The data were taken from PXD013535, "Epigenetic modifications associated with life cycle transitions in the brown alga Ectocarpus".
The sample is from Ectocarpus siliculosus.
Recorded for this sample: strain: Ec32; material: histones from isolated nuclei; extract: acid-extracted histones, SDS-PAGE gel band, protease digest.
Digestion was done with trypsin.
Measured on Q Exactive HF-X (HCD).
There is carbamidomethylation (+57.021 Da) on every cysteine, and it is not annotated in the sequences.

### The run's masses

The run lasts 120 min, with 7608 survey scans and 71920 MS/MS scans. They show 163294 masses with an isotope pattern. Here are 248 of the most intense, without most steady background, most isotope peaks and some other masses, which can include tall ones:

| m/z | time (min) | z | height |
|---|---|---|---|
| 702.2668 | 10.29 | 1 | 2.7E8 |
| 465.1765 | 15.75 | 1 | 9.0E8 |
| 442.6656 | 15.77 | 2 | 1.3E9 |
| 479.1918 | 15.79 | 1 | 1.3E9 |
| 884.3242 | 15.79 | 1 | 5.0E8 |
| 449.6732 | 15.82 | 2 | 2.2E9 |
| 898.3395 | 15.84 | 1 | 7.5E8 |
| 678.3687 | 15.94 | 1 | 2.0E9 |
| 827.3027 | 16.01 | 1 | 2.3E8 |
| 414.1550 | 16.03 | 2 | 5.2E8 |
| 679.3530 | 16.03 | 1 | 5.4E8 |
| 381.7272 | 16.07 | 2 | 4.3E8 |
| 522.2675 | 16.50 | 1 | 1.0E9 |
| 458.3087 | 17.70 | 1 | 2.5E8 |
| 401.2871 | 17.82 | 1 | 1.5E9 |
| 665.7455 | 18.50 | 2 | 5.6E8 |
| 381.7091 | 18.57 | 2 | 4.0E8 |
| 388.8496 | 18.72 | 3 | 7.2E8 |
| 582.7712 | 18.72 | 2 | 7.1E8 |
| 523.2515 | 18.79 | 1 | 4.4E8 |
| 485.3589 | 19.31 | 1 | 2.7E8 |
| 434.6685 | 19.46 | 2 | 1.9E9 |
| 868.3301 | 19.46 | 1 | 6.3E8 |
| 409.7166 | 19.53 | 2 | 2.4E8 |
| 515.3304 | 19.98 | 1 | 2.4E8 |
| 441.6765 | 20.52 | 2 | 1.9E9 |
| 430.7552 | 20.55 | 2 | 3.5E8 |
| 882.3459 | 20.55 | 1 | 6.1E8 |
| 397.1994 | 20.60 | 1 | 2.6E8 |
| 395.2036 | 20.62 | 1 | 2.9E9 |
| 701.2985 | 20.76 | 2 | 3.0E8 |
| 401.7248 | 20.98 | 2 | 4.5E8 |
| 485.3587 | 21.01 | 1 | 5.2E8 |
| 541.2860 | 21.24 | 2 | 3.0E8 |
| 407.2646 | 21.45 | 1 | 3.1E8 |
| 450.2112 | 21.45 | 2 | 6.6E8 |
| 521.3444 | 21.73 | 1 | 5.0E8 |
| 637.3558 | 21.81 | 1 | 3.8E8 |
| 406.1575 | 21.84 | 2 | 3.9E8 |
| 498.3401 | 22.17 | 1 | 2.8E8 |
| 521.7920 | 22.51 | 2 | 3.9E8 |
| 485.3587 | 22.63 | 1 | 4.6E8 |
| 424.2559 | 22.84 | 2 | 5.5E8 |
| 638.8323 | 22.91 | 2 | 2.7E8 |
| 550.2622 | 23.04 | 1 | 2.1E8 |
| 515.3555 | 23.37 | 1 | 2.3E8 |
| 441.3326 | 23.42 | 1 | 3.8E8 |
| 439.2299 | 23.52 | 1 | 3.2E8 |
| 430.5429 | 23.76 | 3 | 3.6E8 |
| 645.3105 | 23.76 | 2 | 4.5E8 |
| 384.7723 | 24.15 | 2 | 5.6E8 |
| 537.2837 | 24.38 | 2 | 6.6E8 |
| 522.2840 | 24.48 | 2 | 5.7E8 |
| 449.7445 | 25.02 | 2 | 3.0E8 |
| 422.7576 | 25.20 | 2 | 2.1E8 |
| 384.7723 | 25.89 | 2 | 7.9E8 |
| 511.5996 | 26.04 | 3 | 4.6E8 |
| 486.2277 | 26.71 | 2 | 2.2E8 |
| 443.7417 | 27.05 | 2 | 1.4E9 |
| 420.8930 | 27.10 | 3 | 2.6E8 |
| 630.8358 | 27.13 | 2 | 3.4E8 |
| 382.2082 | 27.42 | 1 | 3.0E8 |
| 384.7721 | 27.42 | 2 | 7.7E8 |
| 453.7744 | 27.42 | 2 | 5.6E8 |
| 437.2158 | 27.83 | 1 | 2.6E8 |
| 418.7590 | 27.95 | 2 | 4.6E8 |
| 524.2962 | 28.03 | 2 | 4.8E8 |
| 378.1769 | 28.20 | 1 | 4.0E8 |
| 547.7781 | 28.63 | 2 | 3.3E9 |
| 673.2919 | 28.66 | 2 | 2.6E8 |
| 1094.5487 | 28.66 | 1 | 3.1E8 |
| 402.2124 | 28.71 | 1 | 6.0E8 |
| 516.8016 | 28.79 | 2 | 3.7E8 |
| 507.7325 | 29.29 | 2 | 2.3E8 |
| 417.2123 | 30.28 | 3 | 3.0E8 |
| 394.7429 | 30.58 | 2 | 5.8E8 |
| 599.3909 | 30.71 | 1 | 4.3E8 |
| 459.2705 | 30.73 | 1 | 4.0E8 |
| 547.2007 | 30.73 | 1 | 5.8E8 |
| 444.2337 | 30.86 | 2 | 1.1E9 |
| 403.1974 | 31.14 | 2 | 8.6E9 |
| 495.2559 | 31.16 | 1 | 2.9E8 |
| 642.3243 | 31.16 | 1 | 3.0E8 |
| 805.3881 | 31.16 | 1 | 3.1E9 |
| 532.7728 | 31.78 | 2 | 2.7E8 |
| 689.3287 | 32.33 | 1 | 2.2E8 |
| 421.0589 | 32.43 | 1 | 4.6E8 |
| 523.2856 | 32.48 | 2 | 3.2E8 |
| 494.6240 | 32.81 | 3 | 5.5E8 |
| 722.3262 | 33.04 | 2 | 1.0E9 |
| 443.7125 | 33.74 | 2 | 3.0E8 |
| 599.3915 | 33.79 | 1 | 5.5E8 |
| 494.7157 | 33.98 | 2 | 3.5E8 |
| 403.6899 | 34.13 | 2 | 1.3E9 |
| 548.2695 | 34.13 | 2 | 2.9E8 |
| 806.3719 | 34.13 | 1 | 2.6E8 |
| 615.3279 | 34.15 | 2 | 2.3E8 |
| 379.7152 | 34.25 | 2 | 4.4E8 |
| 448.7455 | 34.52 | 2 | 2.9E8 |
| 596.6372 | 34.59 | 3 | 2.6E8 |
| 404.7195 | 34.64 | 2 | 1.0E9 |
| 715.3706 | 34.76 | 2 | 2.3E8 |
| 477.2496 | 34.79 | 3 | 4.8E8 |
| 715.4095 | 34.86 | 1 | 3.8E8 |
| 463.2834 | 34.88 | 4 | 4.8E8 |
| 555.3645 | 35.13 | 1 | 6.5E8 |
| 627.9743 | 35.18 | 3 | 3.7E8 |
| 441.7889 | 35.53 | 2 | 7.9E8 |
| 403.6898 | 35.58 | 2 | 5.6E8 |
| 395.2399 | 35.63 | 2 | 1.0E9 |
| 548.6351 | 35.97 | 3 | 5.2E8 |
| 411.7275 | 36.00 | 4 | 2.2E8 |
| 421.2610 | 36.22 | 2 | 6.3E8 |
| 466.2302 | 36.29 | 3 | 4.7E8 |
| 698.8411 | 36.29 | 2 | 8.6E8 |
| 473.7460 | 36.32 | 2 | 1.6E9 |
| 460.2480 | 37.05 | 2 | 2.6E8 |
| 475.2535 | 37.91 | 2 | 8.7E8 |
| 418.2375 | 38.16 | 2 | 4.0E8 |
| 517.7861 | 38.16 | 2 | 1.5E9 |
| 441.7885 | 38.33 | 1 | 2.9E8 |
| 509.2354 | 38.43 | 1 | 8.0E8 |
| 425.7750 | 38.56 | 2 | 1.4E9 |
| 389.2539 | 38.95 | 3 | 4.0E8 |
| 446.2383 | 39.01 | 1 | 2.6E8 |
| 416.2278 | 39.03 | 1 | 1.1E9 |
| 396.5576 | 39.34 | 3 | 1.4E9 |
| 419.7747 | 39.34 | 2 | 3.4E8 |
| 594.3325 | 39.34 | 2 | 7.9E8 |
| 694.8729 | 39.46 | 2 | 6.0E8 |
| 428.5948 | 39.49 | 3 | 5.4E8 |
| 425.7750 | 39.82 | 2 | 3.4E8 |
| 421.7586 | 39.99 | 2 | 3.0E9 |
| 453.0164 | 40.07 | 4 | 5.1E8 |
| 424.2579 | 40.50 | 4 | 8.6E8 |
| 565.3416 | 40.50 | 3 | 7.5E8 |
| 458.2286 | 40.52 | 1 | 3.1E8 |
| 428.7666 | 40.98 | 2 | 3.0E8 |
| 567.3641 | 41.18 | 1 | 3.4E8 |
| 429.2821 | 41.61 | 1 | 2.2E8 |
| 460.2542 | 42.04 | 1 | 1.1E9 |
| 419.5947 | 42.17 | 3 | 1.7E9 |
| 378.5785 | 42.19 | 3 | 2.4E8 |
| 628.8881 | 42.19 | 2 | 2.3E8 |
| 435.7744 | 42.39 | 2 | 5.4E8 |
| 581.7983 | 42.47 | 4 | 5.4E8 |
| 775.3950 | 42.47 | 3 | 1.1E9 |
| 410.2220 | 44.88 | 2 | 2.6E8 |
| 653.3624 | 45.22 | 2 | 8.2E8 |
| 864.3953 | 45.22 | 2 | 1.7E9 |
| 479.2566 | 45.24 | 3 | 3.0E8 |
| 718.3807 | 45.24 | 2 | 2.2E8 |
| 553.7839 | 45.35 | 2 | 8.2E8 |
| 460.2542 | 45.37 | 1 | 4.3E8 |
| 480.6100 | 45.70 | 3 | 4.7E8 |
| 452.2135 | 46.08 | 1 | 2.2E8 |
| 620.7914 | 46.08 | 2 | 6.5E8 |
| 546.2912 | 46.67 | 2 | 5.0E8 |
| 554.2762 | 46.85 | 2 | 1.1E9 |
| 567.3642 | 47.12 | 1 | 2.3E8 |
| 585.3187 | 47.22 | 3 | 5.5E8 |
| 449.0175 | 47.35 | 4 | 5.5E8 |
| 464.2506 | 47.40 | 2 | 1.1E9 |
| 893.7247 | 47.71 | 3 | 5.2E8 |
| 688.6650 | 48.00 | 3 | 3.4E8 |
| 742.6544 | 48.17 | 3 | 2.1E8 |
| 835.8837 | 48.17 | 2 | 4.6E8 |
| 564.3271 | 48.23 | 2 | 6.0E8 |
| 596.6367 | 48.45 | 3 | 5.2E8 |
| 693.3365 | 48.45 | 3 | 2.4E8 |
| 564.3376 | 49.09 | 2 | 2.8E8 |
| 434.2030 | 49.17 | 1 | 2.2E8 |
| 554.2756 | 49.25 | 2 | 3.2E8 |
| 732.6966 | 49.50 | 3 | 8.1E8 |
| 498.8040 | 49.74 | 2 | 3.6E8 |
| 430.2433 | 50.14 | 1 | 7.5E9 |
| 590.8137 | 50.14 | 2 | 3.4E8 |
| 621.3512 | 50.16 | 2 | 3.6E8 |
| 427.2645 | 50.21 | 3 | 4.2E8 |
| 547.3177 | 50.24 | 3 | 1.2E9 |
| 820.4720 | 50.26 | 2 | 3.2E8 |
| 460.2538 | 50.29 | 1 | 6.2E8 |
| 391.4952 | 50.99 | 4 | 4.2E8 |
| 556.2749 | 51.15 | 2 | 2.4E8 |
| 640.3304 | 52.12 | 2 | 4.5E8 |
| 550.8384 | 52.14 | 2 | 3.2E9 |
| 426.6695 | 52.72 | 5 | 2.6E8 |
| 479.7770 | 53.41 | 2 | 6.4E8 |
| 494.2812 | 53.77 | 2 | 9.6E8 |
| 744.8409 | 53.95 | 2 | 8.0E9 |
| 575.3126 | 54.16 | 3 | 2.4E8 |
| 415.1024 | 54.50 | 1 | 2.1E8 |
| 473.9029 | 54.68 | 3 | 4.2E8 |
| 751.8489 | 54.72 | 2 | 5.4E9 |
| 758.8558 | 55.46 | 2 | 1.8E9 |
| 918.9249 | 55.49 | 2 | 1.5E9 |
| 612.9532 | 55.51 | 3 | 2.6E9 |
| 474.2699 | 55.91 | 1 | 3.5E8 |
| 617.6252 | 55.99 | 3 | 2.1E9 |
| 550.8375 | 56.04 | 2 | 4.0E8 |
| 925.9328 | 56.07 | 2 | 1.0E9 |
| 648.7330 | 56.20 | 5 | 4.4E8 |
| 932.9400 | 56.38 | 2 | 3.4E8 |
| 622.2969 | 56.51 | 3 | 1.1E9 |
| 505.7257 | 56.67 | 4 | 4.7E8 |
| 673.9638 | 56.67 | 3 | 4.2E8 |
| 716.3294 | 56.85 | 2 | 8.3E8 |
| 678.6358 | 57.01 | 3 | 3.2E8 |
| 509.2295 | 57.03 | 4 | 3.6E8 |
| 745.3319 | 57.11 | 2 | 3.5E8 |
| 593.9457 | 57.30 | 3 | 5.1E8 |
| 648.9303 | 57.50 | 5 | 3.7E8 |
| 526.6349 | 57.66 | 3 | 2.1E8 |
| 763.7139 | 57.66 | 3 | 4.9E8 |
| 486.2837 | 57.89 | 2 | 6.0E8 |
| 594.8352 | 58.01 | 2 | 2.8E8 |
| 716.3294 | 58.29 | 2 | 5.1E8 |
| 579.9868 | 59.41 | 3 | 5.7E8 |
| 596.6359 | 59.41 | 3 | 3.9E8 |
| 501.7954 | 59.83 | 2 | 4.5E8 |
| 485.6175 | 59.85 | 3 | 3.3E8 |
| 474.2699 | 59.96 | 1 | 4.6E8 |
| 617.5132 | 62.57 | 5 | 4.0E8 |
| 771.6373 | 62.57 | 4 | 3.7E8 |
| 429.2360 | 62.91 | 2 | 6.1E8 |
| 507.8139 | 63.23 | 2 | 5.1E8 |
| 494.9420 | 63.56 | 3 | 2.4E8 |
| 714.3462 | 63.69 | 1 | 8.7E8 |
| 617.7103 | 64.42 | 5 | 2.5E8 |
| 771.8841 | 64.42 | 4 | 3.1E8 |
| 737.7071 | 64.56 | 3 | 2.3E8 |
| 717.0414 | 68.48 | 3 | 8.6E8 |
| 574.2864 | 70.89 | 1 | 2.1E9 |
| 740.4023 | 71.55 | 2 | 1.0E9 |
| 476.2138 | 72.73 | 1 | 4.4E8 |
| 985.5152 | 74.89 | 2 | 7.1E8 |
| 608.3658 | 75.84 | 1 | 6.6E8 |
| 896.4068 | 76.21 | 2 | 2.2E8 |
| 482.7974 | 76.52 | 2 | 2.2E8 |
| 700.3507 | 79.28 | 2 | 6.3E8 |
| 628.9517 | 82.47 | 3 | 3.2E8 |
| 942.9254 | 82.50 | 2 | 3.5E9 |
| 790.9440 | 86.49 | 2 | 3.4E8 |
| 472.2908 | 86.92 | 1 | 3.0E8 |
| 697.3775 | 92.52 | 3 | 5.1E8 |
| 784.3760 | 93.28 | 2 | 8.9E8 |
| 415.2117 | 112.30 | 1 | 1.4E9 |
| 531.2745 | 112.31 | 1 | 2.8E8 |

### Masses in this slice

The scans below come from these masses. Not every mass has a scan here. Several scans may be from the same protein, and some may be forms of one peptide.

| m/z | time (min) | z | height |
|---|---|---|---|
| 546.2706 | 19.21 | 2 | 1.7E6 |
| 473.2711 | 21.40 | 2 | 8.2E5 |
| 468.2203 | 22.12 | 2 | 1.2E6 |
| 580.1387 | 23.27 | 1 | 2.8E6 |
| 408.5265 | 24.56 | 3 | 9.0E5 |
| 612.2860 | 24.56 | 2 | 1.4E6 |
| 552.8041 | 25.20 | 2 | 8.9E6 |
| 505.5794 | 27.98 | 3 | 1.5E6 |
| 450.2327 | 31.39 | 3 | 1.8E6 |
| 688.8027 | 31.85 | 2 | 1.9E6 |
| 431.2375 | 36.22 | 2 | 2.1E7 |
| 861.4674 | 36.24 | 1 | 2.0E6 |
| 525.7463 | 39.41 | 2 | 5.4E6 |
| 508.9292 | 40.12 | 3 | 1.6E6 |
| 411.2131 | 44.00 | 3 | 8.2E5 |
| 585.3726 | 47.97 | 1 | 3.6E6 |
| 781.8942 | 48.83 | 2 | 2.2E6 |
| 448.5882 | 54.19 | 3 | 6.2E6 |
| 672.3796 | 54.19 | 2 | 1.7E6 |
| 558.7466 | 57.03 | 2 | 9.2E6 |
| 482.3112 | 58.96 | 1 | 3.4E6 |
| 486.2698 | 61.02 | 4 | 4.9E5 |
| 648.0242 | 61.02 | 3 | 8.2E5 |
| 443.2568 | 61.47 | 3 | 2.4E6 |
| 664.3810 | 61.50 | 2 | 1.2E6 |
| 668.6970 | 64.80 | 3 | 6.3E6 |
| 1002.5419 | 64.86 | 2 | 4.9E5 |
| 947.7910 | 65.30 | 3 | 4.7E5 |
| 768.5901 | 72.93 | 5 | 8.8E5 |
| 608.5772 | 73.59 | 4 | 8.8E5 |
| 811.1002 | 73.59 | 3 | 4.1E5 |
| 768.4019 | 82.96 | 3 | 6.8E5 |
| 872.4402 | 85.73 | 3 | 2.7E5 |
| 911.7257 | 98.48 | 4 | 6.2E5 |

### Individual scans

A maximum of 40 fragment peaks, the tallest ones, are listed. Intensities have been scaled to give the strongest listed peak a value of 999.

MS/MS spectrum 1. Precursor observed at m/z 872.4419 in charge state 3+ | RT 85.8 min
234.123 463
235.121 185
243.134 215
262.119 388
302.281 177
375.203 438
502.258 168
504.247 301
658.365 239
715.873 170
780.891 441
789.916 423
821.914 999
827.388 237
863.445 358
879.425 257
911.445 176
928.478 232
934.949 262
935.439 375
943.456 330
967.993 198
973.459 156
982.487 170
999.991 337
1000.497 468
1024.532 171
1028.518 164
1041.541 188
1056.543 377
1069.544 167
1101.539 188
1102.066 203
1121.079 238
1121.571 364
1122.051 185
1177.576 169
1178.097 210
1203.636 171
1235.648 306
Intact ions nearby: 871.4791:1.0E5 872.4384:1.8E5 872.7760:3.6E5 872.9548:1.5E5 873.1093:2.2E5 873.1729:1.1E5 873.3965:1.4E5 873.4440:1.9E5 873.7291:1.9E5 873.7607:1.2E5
Ions assigned: a2+ 234.123, internal-LE 243.134, b2+ 262.119, b3+ 375.203, b4+ 504.247, y11++ 658.365, y12++ 715.873, y14-CH4SO++ 789.916, y14++ 821.914, y15++ 879.425, y16-NH3++ 934.949, y16++ 943.456, y17++ 999.991, y17++ isotope 1000.497, y18++ 1056.543, y19++ 1121.079
Suggested sequence: NFLELLQDPDDVAEVTM(ox)QPIRR, 90%
From: Uroporphyrinogen decarboxylase (UROD3, D8LH59)

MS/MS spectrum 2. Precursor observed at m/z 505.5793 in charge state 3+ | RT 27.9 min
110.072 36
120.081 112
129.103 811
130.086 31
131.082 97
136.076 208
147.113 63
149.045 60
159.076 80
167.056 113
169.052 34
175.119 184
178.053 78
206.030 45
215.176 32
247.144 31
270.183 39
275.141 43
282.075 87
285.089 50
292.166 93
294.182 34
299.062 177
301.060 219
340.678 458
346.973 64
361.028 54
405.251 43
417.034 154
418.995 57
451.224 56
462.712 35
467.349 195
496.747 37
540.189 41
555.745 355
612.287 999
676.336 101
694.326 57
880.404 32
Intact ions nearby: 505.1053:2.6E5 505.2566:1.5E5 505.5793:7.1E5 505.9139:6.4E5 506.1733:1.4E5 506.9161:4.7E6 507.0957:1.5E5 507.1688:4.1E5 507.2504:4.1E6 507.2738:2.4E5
Ions assigned: imm(Y) 136.076, y1+ 175.119, b2-NH3+ 275.141, b2+ 292.166, y5++ 340.678, b3+ 405.251, y11+++ 451.224, y7++ 462.712, y9++ 555.745, y10++ 612.287, y11++ 676.336
Suggested sequence: YKLGEEDYRGER, 99%
From: Methionine synthase (MTR, D7FUT1)

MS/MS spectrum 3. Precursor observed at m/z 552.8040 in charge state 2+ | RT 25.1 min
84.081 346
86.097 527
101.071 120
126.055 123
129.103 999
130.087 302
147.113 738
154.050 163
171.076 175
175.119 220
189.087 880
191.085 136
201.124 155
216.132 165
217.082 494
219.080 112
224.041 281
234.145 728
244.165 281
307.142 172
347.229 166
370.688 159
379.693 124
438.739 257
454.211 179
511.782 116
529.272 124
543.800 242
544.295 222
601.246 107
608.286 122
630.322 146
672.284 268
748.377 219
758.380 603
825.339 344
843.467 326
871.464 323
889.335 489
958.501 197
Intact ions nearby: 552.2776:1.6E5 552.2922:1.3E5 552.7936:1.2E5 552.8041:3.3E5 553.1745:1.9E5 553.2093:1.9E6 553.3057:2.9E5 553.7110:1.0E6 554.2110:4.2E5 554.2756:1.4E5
Ions assigned: imm(K-NH3) 84.081, imm(L/I) 86.097, imm(Q) 101.071, y1-H2O+ 129.103, y1-NH3+ 130.087, y1+ 147.113, internal-LS 201.124, y2-H2O+ 216.132, y2+ 234.145, y3+ 347.229, b7-H2O++ 370.688, b7++ 379.693, b5+ 529.272, precursor-H2O++ 543.800, precursor-NH3++ 544.295, b6+ 630.322, b7+ 758.380, a8+ 843.467, b8+ 871.464, b9+ 958.501
Suggested sequence: SRDGLTQLSK, 99%
From: HIT domain-containing protein (Esi_0030_0182, D8LKN0)
Probably co-isolated: SEGCAM(ox)FCK [z=2] - b2+ 217.082, y2+ 307.142, y3+ 454.211, y4+ 601.246, y5+ 672.284, y7+ 889.335

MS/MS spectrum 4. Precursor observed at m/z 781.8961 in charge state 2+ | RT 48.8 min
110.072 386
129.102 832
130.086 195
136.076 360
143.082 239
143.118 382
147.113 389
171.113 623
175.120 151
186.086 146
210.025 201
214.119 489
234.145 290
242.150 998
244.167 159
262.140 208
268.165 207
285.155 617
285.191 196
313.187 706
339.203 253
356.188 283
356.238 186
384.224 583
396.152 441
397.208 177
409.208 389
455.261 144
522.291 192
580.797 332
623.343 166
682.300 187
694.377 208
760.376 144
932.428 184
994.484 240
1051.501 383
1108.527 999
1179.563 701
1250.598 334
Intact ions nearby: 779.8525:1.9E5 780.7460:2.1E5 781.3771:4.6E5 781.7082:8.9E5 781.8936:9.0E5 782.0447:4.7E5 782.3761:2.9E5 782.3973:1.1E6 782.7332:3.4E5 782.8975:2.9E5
Ions assigned: y1-H2O+ 129.102, y1-NH3+ 130.086, internal-AA 143.082, a2+ 143.118, y1+ 147.113, b2+ 171.113, internal-AGG 186.086, internal-AAA 214.119, b3+ 242.150, y2+ 262.140, internal-AAAA 285.155, a4+ 285.191, b4+ 313.187, b5+ 384.224, y3+ 409.208, b6+ 455.261, y4+ 522.291, y5+ 623.343, y6+ 694.377, y10+ 994.484, y11+ 1051.501, y12+ 1108.527, y13+ 1179.563, y14+ 1250.598
Suggested sequence: AVAAAAGGGGGEATIFDK, 99%
From: HIT domain-containing protein (Esi_0030_0182, D8LKN0)

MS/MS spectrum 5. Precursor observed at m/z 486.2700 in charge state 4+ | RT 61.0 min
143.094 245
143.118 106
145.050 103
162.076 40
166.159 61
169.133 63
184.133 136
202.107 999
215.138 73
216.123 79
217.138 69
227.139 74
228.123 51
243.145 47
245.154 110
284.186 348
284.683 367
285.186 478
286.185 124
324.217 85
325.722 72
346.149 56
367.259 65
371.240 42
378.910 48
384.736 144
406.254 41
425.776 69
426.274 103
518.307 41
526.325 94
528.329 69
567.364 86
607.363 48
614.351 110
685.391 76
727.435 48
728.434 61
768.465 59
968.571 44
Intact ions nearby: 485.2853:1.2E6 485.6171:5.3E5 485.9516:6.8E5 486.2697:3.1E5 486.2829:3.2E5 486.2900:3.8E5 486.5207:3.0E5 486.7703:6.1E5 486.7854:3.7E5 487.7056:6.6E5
Ions assigned: a2+ 143.118, y13++ 728.434
Suggested sequence: AVDSNKALLGHLMFVAQK, 60%
From: HIT domain-containing protein (Esi_0030_0182, D8LKN0), if the peptide is right

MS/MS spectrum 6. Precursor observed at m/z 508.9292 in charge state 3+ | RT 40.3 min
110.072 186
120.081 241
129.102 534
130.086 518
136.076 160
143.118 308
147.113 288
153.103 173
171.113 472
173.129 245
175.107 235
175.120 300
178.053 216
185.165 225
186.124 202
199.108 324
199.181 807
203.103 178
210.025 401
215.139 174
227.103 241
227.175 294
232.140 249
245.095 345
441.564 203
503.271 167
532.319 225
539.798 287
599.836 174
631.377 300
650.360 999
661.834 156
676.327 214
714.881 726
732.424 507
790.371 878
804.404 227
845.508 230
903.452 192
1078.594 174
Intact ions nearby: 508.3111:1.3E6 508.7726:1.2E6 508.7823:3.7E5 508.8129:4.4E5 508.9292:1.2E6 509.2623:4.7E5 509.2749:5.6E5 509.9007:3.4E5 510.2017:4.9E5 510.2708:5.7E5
Ions assigned: imm(H) 110.072, y1-H2O+ 129.102, y1-NH3+ 130.086, y1+ 147.113, a2+ 175.107, b2+ 203.103, y12+++ 441.564, y10++ 539.798, y10+ 1078.594
Suggested sequence: TTPM(ox)PAEHIEAAIK, 60%
From: SAP domain-containing protein (Esi_0003_0021, D7FVT9), if the peptide is right

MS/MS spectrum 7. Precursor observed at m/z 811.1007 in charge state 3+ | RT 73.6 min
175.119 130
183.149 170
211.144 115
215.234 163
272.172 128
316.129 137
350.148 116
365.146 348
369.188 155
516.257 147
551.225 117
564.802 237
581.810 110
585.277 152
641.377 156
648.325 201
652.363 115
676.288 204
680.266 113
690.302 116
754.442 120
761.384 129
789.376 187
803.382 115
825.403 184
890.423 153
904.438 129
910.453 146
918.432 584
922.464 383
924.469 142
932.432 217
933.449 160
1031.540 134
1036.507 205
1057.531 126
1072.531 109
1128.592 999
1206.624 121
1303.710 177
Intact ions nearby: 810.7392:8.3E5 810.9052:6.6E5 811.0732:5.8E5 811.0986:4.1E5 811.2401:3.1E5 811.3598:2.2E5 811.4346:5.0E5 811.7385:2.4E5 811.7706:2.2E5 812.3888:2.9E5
Ions assigned: y1+ 175.119, y10++ 564.802, b11++ 652.363, y9+ 1031.540, y10+ 1128.592, b11+ 1303.710
Suggested sequence: KTDAKPSLYWLPLSEEEVGLR, 60%
From: SAP domain-containing protein (Esi_0003_0021, D7FVT9), if the peptide is right

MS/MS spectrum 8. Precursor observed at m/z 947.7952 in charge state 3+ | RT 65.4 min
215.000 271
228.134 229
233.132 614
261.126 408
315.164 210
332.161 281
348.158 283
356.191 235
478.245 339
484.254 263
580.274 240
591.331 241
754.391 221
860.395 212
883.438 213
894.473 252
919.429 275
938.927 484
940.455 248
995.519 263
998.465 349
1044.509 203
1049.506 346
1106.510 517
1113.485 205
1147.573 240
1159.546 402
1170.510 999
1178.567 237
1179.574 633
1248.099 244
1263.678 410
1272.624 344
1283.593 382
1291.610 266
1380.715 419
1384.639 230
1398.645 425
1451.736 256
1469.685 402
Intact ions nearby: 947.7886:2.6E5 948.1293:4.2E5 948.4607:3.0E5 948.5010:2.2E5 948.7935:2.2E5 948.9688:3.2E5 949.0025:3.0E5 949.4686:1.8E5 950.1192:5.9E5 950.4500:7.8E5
Ions assigned: b3+ 228.134, y5-NH3++ 348.158, b4+ 356.191, b5+ 484.254, y7+ 940.455, y20-CH4SO++ 1147.573, y20++ 1179.574, y10+ 1263.678
Suggested sequence: GGLQQPQQGPEEEAEPIILDDM(ox)FRK, 60%
From: SAP domain-containing protein (Esi_0003_0021, D7FVT9), if the peptide is right

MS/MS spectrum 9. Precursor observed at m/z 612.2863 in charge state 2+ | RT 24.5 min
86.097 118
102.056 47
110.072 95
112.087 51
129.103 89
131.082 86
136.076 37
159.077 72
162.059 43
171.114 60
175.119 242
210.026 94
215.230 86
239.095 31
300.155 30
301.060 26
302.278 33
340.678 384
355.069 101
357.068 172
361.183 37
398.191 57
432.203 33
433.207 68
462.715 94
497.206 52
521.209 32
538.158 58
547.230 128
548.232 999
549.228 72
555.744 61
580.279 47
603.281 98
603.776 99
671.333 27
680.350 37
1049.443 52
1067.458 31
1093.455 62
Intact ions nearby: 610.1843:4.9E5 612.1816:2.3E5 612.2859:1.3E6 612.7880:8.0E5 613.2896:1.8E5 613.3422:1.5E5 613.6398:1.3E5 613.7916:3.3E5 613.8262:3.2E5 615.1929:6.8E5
Compared with scan 2, the neutral mass is about 291.16 Da lighter. Shared peaks include that scan's y1+, y5++, y7++ and y9++.
Ions assigned: imm(L/I) 86.097, imm(E) 102.056, imm(R-NH3) 112.087, imm(Y) 136.076, b2+ 171.114, y1+ 175.119, b3+ 300.155, y5++ 340.678, y3+ 361.183, y6++ 398.191, b7++ 432.203, y7++ 462.715, y9-NH3++ 547.230, y9++ 555.744, precursor-H2O++ 603.281, precursor-NH3++ 603.776, y5+ 680.350, y9-NH3+ 1093.455
Suggested sequence: LGEEDYRGER, 99%
From: Methionine synthase (MTR, D7FUT1)

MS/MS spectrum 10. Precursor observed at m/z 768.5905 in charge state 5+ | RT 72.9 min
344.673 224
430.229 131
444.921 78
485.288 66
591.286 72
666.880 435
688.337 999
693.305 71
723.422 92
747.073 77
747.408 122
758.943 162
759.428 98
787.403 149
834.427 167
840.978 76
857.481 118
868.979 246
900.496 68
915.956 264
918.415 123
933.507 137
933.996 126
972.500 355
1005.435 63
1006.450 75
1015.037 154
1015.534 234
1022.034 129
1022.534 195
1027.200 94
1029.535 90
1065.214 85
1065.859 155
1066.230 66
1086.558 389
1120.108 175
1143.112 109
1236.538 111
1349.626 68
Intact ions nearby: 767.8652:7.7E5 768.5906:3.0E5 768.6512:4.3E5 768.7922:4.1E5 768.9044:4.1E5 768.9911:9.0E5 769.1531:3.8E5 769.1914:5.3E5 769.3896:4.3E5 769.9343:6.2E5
Ions assigned: none made
Suggested sequence: not identified
Several fragments fit a peptide of similar m/z: KPMGLVLEEDERGNVYIVEIVPGSNASR [z=4] - y6+ 591.286, y7+ 688.337, y8+ 787.403, y9+ 900.496, y10+ 1029.535

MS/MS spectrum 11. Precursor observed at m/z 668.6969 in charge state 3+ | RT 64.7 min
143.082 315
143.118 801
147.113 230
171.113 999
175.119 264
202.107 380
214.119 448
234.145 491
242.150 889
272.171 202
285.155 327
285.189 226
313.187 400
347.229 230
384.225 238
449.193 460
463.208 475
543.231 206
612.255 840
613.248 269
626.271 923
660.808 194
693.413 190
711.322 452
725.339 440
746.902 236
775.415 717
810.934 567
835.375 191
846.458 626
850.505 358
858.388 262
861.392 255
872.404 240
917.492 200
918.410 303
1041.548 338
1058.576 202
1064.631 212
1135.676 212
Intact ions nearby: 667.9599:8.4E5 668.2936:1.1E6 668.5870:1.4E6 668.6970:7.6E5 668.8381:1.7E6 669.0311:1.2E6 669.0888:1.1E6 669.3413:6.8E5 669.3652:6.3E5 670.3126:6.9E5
Relative to scan 4, this peptide measures about 441.29 Da heavier. Shared peaks include that scan's b2+, b3+, b4+, b5+ and y1+. Shifted by that mass: scan 4's y3+ to 850.505 (y7+ here), y5+ to 1064.631 (y9+ here), y6+ to 1135.676 (y10+ here).
Ions assigned: internal-AA 143.082, a2+ 143.118, y1+ 147.113, b2+ 171.113, internal-AAA 214.119, y2+ 234.145, b3+ 242.150, internal-AAAA 285.155, b4+ 313.187, y3+ 347.229, b5+ 384.225, y15++ 746.902, y16++ 775.415, y17++ 810.934, y18++ 846.458, y7+ 850.505, y20++ 917.492, y9+ 1064.631, y10+ 1135.676
Suggested sequence: AVAAAAGGGGGEATIFDKIISK, 99%
From: HIT domain-containing protein (Esi_0030_0182, D8LKN0)

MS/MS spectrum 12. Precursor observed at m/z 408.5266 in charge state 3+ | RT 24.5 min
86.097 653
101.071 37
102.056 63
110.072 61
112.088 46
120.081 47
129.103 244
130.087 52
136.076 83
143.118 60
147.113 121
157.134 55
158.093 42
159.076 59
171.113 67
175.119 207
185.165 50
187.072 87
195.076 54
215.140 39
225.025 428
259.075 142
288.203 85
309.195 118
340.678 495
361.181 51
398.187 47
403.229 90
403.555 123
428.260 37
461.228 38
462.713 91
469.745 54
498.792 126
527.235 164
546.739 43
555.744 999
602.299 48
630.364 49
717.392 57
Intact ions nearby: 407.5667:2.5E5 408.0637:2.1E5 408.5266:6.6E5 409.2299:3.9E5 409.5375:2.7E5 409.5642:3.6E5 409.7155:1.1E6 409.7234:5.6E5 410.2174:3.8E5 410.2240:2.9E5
The same neutral mass as scan 9, at another charge and at about the same time. The peaks in common include that scan's b2+, y1+, y3+, y5++, y6++, y7++ and y9++.
Ions assigned: imm(L/I) 86.097, imm(E) 102.056, imm(R-NH3) 112.088, imm(Y) 136.076, a2+ 143.118, y1-NH3+ 158.093, internal-GE-CO 159.076, b2+ 171.113, y1+ 175.119, internal-GE 187.072, y5++ 340.678, y3+ 361.181, y6++ 398.187, y7++ 462.713, y8++ 527.235, y9-H2O++ 546.739, y9++ 555.744
Suggested sequence: LGEEDYRGER, 99%
From: Methionine synthase (MTR, D7FUT1)

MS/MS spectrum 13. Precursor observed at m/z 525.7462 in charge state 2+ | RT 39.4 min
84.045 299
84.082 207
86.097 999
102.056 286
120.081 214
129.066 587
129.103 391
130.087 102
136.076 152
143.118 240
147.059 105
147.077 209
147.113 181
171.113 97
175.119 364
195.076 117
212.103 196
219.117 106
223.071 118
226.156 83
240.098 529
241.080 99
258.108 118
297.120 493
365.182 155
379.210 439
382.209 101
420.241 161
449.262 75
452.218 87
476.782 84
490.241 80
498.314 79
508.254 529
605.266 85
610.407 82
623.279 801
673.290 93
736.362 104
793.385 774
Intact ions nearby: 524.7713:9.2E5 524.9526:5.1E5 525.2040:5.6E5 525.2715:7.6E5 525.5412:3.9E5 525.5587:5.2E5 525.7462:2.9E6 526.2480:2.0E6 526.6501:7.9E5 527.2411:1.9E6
Ions assigned: imm(E-H2O) 84.045, imm(L/I) 86.097, a1+ 102.056, imm(F) 120.081, internal-GL-CO 143.118, internal-GL 171.113, y1+ 175.119, b2-H2O+ 240.098, b2-NH3+ 241.080, b2+ 258.108, b3-H2O+ 297.120, y3+ 379.210, y8-H2O++ 452.218, y4-H2O+ 490.241, y4+ 508.254, y5-H2O+ 605.266, y5+ 623.279, y6+ 736.362, y7+ 793.385
Suggested sequence: EQGLDEGFR, 99%
From: HIT domain-containing protein (Esi_0030_0182, D8LKN0)

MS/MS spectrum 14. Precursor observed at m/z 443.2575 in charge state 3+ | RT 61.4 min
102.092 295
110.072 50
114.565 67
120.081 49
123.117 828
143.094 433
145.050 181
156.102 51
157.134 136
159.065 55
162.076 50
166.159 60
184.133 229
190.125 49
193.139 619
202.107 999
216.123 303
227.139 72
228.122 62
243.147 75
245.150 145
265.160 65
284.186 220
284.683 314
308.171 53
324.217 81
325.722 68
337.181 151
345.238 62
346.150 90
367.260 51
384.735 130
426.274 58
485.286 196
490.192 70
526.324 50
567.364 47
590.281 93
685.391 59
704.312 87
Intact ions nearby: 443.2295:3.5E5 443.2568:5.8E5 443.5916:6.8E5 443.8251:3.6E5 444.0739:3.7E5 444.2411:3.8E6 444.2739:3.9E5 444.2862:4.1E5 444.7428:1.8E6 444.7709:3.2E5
Ions assigned: imm(H) 110.072, imm(F) 120.081, a2+ 157.134
Suggested sequence: ALLGHLMFVAQK, 60%
From: HIT domain-containing protein (Esi_0030_0182, D8LKN0), if the peptide is right

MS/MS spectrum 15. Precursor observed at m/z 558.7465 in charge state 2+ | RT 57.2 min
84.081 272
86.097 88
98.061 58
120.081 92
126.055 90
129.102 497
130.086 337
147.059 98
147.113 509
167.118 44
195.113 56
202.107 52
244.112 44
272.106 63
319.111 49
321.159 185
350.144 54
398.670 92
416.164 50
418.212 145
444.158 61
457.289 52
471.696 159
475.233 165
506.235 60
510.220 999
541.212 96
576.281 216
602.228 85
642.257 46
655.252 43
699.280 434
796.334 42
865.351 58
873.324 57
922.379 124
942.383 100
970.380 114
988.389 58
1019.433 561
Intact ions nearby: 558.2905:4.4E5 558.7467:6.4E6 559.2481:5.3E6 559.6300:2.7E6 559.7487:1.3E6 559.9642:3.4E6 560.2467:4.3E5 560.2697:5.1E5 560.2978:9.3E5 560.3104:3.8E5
Ions assigned: none made
Suggested sequence: unknown

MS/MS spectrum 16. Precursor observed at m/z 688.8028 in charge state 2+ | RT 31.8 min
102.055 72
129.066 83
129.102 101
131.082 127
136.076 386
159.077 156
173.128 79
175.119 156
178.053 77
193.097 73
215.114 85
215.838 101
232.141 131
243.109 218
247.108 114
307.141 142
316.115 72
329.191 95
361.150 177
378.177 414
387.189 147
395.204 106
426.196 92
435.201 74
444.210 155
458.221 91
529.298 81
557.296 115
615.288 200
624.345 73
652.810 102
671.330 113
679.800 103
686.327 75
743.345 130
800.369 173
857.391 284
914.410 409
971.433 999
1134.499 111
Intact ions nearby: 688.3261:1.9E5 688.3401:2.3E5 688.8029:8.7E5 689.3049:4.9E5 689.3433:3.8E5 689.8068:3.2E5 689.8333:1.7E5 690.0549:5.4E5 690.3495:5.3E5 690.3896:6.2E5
Ions assigned: b2+ 129.066, imm(Y) 136.076, y1+ 175.119, y2-NH3+ 215.114, y2+ 232.141, b4+ 243.109, y3-NH3+ 378.177, y3+ 395.204, y5+ 615.288, precursor-H2O++ 679.800, y6+ 686.327, y7+ 743.345, y8+ 800.369, y9+ 857.391, y10+ 914.410, y11+ 971.433, y12+ 1134.499
Suggested sequence: AGGGYGGGGGAGYYGR, 99%
From: SAP domain-containing protein (Esi_0003_0021, D7FVT9)

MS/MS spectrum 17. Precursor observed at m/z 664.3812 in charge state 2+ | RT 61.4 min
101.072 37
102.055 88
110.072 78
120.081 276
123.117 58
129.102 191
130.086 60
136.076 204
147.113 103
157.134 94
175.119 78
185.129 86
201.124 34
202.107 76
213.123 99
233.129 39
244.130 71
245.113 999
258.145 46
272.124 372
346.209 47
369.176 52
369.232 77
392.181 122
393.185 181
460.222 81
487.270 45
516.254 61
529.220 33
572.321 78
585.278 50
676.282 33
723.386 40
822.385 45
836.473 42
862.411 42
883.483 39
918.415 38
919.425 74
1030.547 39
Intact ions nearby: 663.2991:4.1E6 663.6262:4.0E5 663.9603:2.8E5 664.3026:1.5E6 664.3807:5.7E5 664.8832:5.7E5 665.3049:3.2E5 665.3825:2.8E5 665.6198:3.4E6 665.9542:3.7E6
Ions assigned: imm(Q) 101.072, imm(H) 110.072, imm(F) 120.081, y1-H2O+ 129.102, y1-NH3+ 130.086, y1+ 147.113, a2+ 157.134, b2+ 185.129, y2-NH3+ 258.145, y3+ 346.209, y8++ 487.270, y10++ 572.321, y6+ 723.386, y7+ 836.473, b8+ 883.483, y9+ 1030.547
Suggested sequence: ALLGHLMFVAQK, 99%
From: HIT domain-containing protein (Esi_0030_0182, D8LKN0)

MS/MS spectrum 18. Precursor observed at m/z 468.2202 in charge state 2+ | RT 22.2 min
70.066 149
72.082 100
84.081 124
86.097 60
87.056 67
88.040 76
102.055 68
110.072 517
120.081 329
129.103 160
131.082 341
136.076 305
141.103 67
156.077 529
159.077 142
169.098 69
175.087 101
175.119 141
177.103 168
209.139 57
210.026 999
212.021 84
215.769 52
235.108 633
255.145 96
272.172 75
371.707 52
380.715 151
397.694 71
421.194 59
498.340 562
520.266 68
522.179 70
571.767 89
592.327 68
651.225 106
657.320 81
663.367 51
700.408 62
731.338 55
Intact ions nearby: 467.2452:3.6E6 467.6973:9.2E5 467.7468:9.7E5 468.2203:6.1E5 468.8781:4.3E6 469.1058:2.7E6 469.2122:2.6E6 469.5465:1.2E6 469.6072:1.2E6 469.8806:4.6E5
Ions assigned: imm(P) 70.066, imm(F) 120.081, y1+ 175.119, a2+ 177.103, y9+ 731.338
Suggested sequence: GFGGGGSGPSR, 50%
From: SAP domain-containing protein (Esi_0003_0021, D7FVT9), if the peptide is right

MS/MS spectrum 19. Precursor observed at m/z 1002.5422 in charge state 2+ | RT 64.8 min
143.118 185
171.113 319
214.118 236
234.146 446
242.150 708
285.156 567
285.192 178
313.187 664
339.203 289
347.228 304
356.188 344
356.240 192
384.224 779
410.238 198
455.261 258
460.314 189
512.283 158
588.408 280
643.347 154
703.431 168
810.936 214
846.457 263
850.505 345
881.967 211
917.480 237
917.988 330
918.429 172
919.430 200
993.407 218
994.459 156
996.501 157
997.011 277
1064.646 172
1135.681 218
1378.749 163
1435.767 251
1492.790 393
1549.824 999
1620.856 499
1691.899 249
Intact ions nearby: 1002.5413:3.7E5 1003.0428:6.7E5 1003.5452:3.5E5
Same neutral mass as scan 11, in a different charge state and at about the same time. Recurring here: that scan's y2+, y3+, y7+, y9+, y10+, y17++, y18++ and y20++.
Ions assigned: a2+ 143.118, b2+ 171.113, internal-AAA 214.118, y2+ 234.146, b3+ 242.150, internal-AAAA 285.156, a4+ 285.192, b4+ 313.187, y3+ 347.228, b5+ 384.224, b6+ 455.261, y4+ 460.314, b7+ 512.283, y5+ 588.408, y6+ 703.431, y17++ 810.936, y18++ 846.457, y7+ 850.505, y19++ 881.967, y20++ 917.480, y20++ isotope 917.988, y9+ 1064.646, y10+ 1135.681, y13+ 1378.749, y14+ 1435.767, y15+ 1492.790, y16+ 1549.824, y17+ 1620.856, y18+ 1691.899
Suggested sequence: AVAAAAGGGGGEATIFDKIISK, 99%
From: HIT domain-containing protein (Esi_0030_0182, D8LKN0)

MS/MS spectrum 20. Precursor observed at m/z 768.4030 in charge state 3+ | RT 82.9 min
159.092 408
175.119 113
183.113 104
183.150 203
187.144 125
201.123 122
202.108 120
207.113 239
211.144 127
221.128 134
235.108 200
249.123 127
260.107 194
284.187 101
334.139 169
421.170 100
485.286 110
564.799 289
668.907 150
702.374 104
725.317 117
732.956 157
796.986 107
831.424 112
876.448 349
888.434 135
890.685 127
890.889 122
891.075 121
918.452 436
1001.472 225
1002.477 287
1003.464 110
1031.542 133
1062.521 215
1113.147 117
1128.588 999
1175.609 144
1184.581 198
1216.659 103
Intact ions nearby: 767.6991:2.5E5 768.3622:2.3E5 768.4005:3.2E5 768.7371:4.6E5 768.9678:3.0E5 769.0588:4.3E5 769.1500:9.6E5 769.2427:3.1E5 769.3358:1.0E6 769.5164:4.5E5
Ions assigned: imm(W) 159.092, y1+ 175.119, internal-SL-H2O 183.113, internal-LP-CO 183.150, internal-SL 201.123, internal-LP 211.144, y10++ 564.799, y6+ 702.374, y7+ 831.424, b8+ 876.448, y8+ 918.452, y9+ 1031.542, b9+ 1062.521, y10+ 1128.588, b10+ 1175.609
Suggested sequence: TDAKPSLYWLPLSEEEVGLR, 90%
From: SAP domain-containing protein (Esi_0003_0021, D7FVT9)

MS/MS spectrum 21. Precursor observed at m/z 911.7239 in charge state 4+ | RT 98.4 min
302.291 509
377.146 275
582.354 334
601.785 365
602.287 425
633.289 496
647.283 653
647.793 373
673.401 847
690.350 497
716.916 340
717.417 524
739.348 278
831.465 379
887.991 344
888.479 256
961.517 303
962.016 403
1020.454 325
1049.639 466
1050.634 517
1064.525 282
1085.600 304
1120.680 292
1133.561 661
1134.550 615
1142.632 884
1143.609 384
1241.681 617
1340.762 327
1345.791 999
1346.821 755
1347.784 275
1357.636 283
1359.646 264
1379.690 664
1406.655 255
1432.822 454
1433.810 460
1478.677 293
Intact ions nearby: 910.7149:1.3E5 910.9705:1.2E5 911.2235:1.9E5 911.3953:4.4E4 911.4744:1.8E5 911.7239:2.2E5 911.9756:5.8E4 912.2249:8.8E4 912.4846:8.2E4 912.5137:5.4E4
Ions assigned: internal-FND 377.146, y12++ 673.401, y13++ 716.916, y13++ isotope 717.417, y16++ 887.991, y17++ 961.517, y17++ isotope 962.016, y9+ 1049.639, y9+ isotope 1050.634, y10+ 1120.680, y12+ 1345.791, y13+ 1432.822
Suggested sequence: EIPADIIHEDELCLAFNDISPQAPVHFLVIPK with an M+3 precursor, 35% or EIPADIIHEDELCLAFN(deam)DISPQAPVHFLVIPK with an M+2 precursor, 25%
The 1 Da shift has two readings: isotope or deamidation.
From: HIT domain-containing protein (Esi_0030_0182, D8LKN0), if the peptide is right

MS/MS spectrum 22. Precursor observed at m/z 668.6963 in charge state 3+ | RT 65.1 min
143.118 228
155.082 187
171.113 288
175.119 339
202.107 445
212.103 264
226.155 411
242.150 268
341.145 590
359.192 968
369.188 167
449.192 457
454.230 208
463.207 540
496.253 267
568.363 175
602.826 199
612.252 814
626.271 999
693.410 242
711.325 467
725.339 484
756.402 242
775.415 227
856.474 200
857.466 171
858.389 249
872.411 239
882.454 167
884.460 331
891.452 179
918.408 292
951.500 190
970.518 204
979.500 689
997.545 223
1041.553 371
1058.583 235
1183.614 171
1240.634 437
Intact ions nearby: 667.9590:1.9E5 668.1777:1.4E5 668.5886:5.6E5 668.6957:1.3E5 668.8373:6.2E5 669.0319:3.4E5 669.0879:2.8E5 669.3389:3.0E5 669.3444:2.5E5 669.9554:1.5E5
Same precursor as scan 11 and at about the same time. The peaks in common include that scan's b2+, b3+ and y16++.
Ions assigned: a2+ 143.118, b2+ 171.113, b3+ 242.150, y16++ 775.415
Suggested sequence: AVAAAAGGGGGEATIFDKIISK, 60%
From: HIT domain-containing protein (Esi_0030_0182, D8LKN0), if the peptide is right

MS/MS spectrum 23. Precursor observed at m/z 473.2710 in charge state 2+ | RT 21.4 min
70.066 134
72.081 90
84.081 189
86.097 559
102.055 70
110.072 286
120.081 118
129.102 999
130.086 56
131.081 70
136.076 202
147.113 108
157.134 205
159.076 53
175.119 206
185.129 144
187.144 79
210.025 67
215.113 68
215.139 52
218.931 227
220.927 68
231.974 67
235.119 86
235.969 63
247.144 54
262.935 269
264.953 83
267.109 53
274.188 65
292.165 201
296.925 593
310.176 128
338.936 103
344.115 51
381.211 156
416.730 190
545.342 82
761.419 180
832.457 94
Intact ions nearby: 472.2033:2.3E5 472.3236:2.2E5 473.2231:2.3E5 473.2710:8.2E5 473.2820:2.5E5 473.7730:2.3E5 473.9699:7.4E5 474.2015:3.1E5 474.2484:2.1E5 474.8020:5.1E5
Ions assigned: imm(K-NH3) 84.081, imm(L/I) 86.097, imm(E) 102.055, a2+ 157.134, y1+ 175.119, b2+ 185.129, y6++ 381.211, y7++ 416.730, y4+ 545.342, y6+ 761.419, y7+ 832.457
Suggested sequence: IASELKER, 70%
From: Uroporphyrinogen decarboxylase (UROD3, D8LH59), if the peptide is right

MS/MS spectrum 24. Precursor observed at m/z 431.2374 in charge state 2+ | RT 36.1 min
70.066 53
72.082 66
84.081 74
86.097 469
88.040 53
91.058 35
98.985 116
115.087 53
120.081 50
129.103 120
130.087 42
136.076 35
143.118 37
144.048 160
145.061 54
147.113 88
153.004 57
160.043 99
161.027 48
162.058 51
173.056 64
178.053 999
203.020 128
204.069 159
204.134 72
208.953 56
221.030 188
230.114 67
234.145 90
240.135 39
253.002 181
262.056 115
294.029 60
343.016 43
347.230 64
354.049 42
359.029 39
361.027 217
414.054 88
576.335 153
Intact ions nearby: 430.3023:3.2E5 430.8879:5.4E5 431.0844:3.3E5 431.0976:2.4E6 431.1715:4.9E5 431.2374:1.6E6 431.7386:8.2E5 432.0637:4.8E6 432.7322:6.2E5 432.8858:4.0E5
Compared with scan 3, this peptide measures about 243.13 Da lighter. Shared peaks include that scan's y1+, y2+ and y3+.
Ions assigned: imm(K-NH3) 84.081, imm(L/I) 86.097, a1+ 88.040, y1-H2O+ 129.103, y1-NH3+ 130.087, a2+ 145.061, y1+ 147.113, b2+ 173.056, y2+ 234.145, y3+ 347.230, y5+ 576.335
Suggested sequence: DGLTQLSK, 99%
From: HIT domain-containing protein (Esi_0030_0182, D8LKN0)

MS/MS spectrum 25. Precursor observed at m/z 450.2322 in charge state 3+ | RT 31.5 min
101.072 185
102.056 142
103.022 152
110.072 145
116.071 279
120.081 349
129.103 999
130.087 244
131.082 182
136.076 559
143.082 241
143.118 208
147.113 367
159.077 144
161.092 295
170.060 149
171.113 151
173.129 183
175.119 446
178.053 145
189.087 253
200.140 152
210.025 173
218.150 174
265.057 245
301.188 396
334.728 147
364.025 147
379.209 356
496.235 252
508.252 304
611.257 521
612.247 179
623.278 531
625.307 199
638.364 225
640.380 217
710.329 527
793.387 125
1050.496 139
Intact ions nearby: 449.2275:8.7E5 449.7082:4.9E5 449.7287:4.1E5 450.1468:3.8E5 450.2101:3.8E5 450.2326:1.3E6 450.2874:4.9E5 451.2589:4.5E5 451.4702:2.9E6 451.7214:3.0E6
Against scan 13, this peptide measures about 298.20 Da heavier. The peaks in common include that scan's y1+, y3+, y4+, y5+ and y7+.
Ions assigned: imm(Q) 101.072, imm(E) 102.056, imm(F) 120.081, a2+ 143.118, b2+ 171.113, y1+ 175.119, y3+ 379.209, y4+ 508.252, y5+ 623.278, y11++ 625.307, y7+ 793.387, y9+ 1050.496
Suggested sequence: VAKEQGLDEGFR, 99%
From: HIT domain-containing protein (Esi_0030_0182, D8LKN0)

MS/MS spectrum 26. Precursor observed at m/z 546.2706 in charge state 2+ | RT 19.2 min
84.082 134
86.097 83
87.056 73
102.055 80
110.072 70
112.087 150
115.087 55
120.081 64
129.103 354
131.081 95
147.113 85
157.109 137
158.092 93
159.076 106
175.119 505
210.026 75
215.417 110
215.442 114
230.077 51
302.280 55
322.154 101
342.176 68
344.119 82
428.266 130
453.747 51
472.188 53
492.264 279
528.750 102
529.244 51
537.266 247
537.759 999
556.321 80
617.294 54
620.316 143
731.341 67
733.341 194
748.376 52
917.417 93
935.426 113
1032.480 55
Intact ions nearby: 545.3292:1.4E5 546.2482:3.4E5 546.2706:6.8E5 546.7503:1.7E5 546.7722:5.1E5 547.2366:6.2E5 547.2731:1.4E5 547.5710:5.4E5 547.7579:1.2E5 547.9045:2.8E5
Ions assigned: imm(R-NH3) 112.087, imm(F) 120.081, y1-H2O+ 157.109, y1-NH3+ 158.092, y1+ 175.119, y3-NH3+ 342.176, precursor-H2O++ 537.266, precursor-NH3++ 537.759, y7+ 617.294, y9+ 731.341, b9+ 733.341, b11+ 917.417, y11+ 935.426
Suggested sequence: RGFGGGGSGPSR, 85%
From: SAP domain-containing protein (Esi_0003_0021, D7FVT9)

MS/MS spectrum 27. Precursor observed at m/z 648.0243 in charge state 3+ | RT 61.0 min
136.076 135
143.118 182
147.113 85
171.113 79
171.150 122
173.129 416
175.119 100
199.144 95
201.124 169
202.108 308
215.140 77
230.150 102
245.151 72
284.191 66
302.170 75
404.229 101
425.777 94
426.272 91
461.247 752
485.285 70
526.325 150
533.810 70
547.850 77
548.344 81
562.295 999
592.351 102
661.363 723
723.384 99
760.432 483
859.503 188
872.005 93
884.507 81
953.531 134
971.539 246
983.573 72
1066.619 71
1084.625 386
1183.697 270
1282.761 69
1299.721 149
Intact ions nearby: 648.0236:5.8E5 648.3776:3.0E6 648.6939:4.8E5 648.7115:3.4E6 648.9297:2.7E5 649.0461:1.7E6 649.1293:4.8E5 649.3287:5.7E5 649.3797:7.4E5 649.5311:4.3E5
Ions assigned: a2+ 143.118, y1+ 147.113, b2+ 171.113, y5+ 592.351, y6+ 723.384
Suggested sequence: AVDSNKALLGHLMFVAQK, 60%
From: HIT domain-containing protein (Esi_0030_0182, D8LKN0), if the peptide is right

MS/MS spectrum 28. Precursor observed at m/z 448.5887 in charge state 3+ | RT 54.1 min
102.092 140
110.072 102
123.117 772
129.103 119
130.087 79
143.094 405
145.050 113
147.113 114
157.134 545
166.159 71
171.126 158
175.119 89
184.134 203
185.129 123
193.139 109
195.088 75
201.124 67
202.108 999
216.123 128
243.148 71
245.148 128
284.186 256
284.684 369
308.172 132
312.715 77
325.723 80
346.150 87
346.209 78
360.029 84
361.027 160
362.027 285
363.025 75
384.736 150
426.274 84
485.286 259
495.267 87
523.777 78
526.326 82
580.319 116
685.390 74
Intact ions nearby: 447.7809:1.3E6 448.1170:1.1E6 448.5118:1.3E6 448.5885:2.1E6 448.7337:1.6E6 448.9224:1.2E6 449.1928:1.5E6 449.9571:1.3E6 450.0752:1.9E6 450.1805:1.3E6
Against scan 17, this peptide measures about 16.00 Da heavier. Shared peaks include that scan's b2+, y1+ and y3+. Moved by the same mass, divided by the ion's charge: that scan's y8++ to 495.267, y10++ to 580.319.
Ions assigned: imm(H) 110.072, y1-H2O+ 129.103, y1-NH3+ 130.087, y1+ 147.113, a2+ 157.134, b2+ 185.129, y3+ 346.209, y8++ 495.267, y9++ 523.777, y10++ 580.319
Suggested sequence: ALLGHLM(ox)FVAQK, 90%
From: HIT domain-containing protein (Esi_0030_0182, D8LKN0)

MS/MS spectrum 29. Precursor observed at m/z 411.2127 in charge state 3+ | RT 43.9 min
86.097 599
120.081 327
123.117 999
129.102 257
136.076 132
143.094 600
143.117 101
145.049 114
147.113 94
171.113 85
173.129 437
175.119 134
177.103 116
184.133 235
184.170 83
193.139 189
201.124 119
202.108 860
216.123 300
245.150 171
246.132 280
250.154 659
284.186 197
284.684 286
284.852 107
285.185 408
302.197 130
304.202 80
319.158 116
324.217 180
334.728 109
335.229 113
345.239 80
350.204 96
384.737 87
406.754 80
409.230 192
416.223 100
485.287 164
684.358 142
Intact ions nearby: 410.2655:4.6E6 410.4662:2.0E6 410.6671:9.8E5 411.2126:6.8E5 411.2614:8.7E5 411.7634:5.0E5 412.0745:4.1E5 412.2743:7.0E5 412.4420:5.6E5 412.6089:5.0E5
Ions assigned: imm(L/I) 86.097, imm(F) 120.081, a2+ 173.129, y1+ 175.119, b2+ 201.124, y3+ 409.230, y6+ 684.358
Suggested sequence: SLM(ox)SLGFAPHR, 90%
From: AMP-binding enzyme family protein (Esi_1752_0001, D7FN73)

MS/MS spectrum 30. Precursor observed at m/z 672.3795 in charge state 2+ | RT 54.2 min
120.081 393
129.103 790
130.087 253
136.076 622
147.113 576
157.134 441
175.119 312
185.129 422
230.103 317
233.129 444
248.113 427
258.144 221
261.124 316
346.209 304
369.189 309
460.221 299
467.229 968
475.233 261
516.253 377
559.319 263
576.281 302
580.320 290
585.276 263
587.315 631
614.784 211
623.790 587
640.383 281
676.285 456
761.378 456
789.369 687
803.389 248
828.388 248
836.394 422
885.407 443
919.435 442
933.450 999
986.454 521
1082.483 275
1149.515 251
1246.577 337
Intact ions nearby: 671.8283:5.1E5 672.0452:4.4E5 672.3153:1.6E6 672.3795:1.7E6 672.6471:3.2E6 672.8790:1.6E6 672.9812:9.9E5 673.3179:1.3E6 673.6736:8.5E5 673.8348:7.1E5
Same neutral mass as scan 28, in a different charge state and at about the same time. The peaks in common include scan 28's b2+, y1+, y3+ and y10++.
Ions assigned: imm(F) 120.081, y1-H2O+ 129.103, y1-NH3+ 130.087, y1+ 147.113, a2+ 157.134, b2+ 185.129, y2-NH3+ 258.144, y3+ 346.209, y10++ 580.320, precursor-CH4SO++ 640.383
Suggested sequence: ALLGHLM(ox)FVAQK, 90%
From: HIT domain-containing protein (Esi_0030_0182, D8LKN0)

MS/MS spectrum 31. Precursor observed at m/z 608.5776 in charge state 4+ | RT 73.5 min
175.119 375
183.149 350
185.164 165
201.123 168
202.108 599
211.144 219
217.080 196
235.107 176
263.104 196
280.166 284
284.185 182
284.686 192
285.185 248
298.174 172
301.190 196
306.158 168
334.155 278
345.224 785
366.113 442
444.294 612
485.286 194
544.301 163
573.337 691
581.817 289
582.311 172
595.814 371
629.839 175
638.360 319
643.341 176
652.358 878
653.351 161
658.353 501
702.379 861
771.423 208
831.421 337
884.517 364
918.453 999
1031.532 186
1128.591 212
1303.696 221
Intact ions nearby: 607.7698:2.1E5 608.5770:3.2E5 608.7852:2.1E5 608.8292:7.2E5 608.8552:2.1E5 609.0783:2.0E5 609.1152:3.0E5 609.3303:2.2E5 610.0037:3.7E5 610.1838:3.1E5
Compared with scan 20, the neutral mass is about 128.09 Da heavier. Recurring here: scan 20's y1+, y6+, y7+, y8+, y9+ and y10+. Moved by the same mass: scan 20's b10+ to 1303.696 (b11+ here).
Ions assigned: y1+ 175.119, internal-LP-CO 183.149, internal-SL 201.123, internal-LP 211.144, internal-PSL-H2O 280.166, internal-PSL 298.174, y3+ 345.224, y4+ 444.294, y5+ 573.337, b10++ 595.814, b11++ 652.358, y6+ 702.379, y7+ 831.421, y8+ 918.453, y9+ 1031.532, y10+ 1128.591, b11+ 1303.696
Suggested sequence: KTDAKPSLYWLPLSEEEVGLR, 99%
From: SAP domain-containing protein (Esi_0003_0021, D7FVT9)

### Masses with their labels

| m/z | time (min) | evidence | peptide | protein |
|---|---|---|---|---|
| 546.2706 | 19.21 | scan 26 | RGFGGGGSGPSR | SAP domain-containing protein (D7FVT9) |
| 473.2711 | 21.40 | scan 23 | IASELKER (uncertain) | UROD3, if the peptide is right |
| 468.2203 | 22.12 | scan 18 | GFGGGGSGPSR (uncertain) | SAP domain-containing protein (D7FVT9), if the peptide is right |
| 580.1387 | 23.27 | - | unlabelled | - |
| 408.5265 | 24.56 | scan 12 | LGEEDYRGER | MTR |
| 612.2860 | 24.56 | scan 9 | LGEEDYRGER | MTR |
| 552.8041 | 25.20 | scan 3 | SRDGLTQLSK | HIT domain-containing protein (D8LKN0) |
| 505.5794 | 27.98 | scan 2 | YKLGEEDYRGER | MTR |
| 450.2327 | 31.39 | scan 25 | VAKEQGLDEGFR | HIT domain-containing protein (D8LKN0) |
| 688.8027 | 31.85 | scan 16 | AGGGYGGGGGAGYYGR | SAP domain-containing protein (D7FVT9) |
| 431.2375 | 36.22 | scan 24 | DGLTQLSK | HIT domain-containing protein (D8LKN0) |
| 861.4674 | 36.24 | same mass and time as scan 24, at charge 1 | DGLTQLSK | HIT domain-containing protein (D8LKN0) |
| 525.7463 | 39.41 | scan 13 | EQGLDEGFR | HIT domain-containing protein (D8LKN0) |
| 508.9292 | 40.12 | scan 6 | TTPM(ox)PAEHIEAAIK (uncertain) | SAP domain-containing protein (D7FVT9), if the peptide is right |
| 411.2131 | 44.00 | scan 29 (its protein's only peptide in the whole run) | SLM(ox)SLGFAPHR | AMP-binding enzyme family protein (D7FN73) (rests on one peptide) |
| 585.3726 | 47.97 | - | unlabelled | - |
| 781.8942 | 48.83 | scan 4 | AVAAAAGGGGGEATIFDK | HIT domain-containing protein (D8LKN0) |
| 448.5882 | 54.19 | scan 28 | ALLGHLM(ox)FVAQK | HIT domain-containing protein (D8LKN0) |
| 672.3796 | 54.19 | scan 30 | ALLGHLM(ox)FVAQK | HIT domain-containing protein (D8LKN0) |
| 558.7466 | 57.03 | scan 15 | unlabelled | - |
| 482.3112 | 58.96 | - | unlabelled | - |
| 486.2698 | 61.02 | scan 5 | AVDSNKALLGHLMFVAQK (uncertain) | HIT domain-containing protein (D8LKN0), if the peptide is right |
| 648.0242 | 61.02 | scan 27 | AVDSNKALLGHLMFVAQK (uncertain) | HIT domain-containing protein (D8LKN0), if the peptide is right |
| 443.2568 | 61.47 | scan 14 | ALLGHLMFVAQK (uncertain) | HIT domain-containing protein (D8LKN0), if the peptide is right |
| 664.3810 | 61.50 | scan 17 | ALLGHLMFVAQK | HIT domain-containing protein (D8LKN0) |
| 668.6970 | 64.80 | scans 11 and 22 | AVAAAAGGGGGEATIFDKIISK | HIT domain-containing protein (D8LKN0) |
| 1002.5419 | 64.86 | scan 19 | AVAAAAGGGGGEATIFDKIISK | HIT domain-containing protein (D8LKN0) |
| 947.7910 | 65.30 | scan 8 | GGLQQPQQGPEEEAEPIILDDM(ox)FRK (uncertain) | SAP domain-containing protein (D7FVT9), if the peptide is right |
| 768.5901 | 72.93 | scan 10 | unlabelled | - |
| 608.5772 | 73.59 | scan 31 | KTDAKPSLYWLPLSEEEVGLR | SAP domain-containing protein (D7FVT9) |
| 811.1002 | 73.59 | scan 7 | KTDAKPSLYWLPLSEEEVGLR (uncertain) | SAP domain-containing protein (D7FVT9), if the peptide is right |
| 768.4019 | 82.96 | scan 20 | TDAKPSLYWLPLSEEEVGLR | SAP domain-containing protein (D7FVT9) |
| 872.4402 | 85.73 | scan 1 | NFLELLQDPDDVAEVTM(ox)QPIRR | UROD3 |
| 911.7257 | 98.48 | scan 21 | EIPADIIHEDELCLAFNDISPQAPVHFLVIPK with an M+3 precursor (only a guess) | HIT domain-containing protein (D8LKN0), if the peptide is right |

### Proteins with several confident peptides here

- Scans 2, 9 and 12: 2 peptides of Methionine synthase (MTR, D7FUT1). These scans cover residues 53-64 of its 82 residues.
- Scans 3, 4, 11, 13, 17, 19, 24, 25, 28 and 30: 7 peptides of HIT domain-containing protein (Esi_0030_0182, D8LKN0). These scans cover residues 81-102, 135-144 and 151-174 of its 205 residues. Scans 5, 14, 21, 22 and 27 may belong here too.
- Scans 16, 20, 26 and 31: 4 peptides of SAP domain-containing protein (Esi_0003_0021, D7FVT9). These scans cover residues 574-594 and 639-666 of its 674 residues. Scans 6, 7, 8 and 18 may belong here too.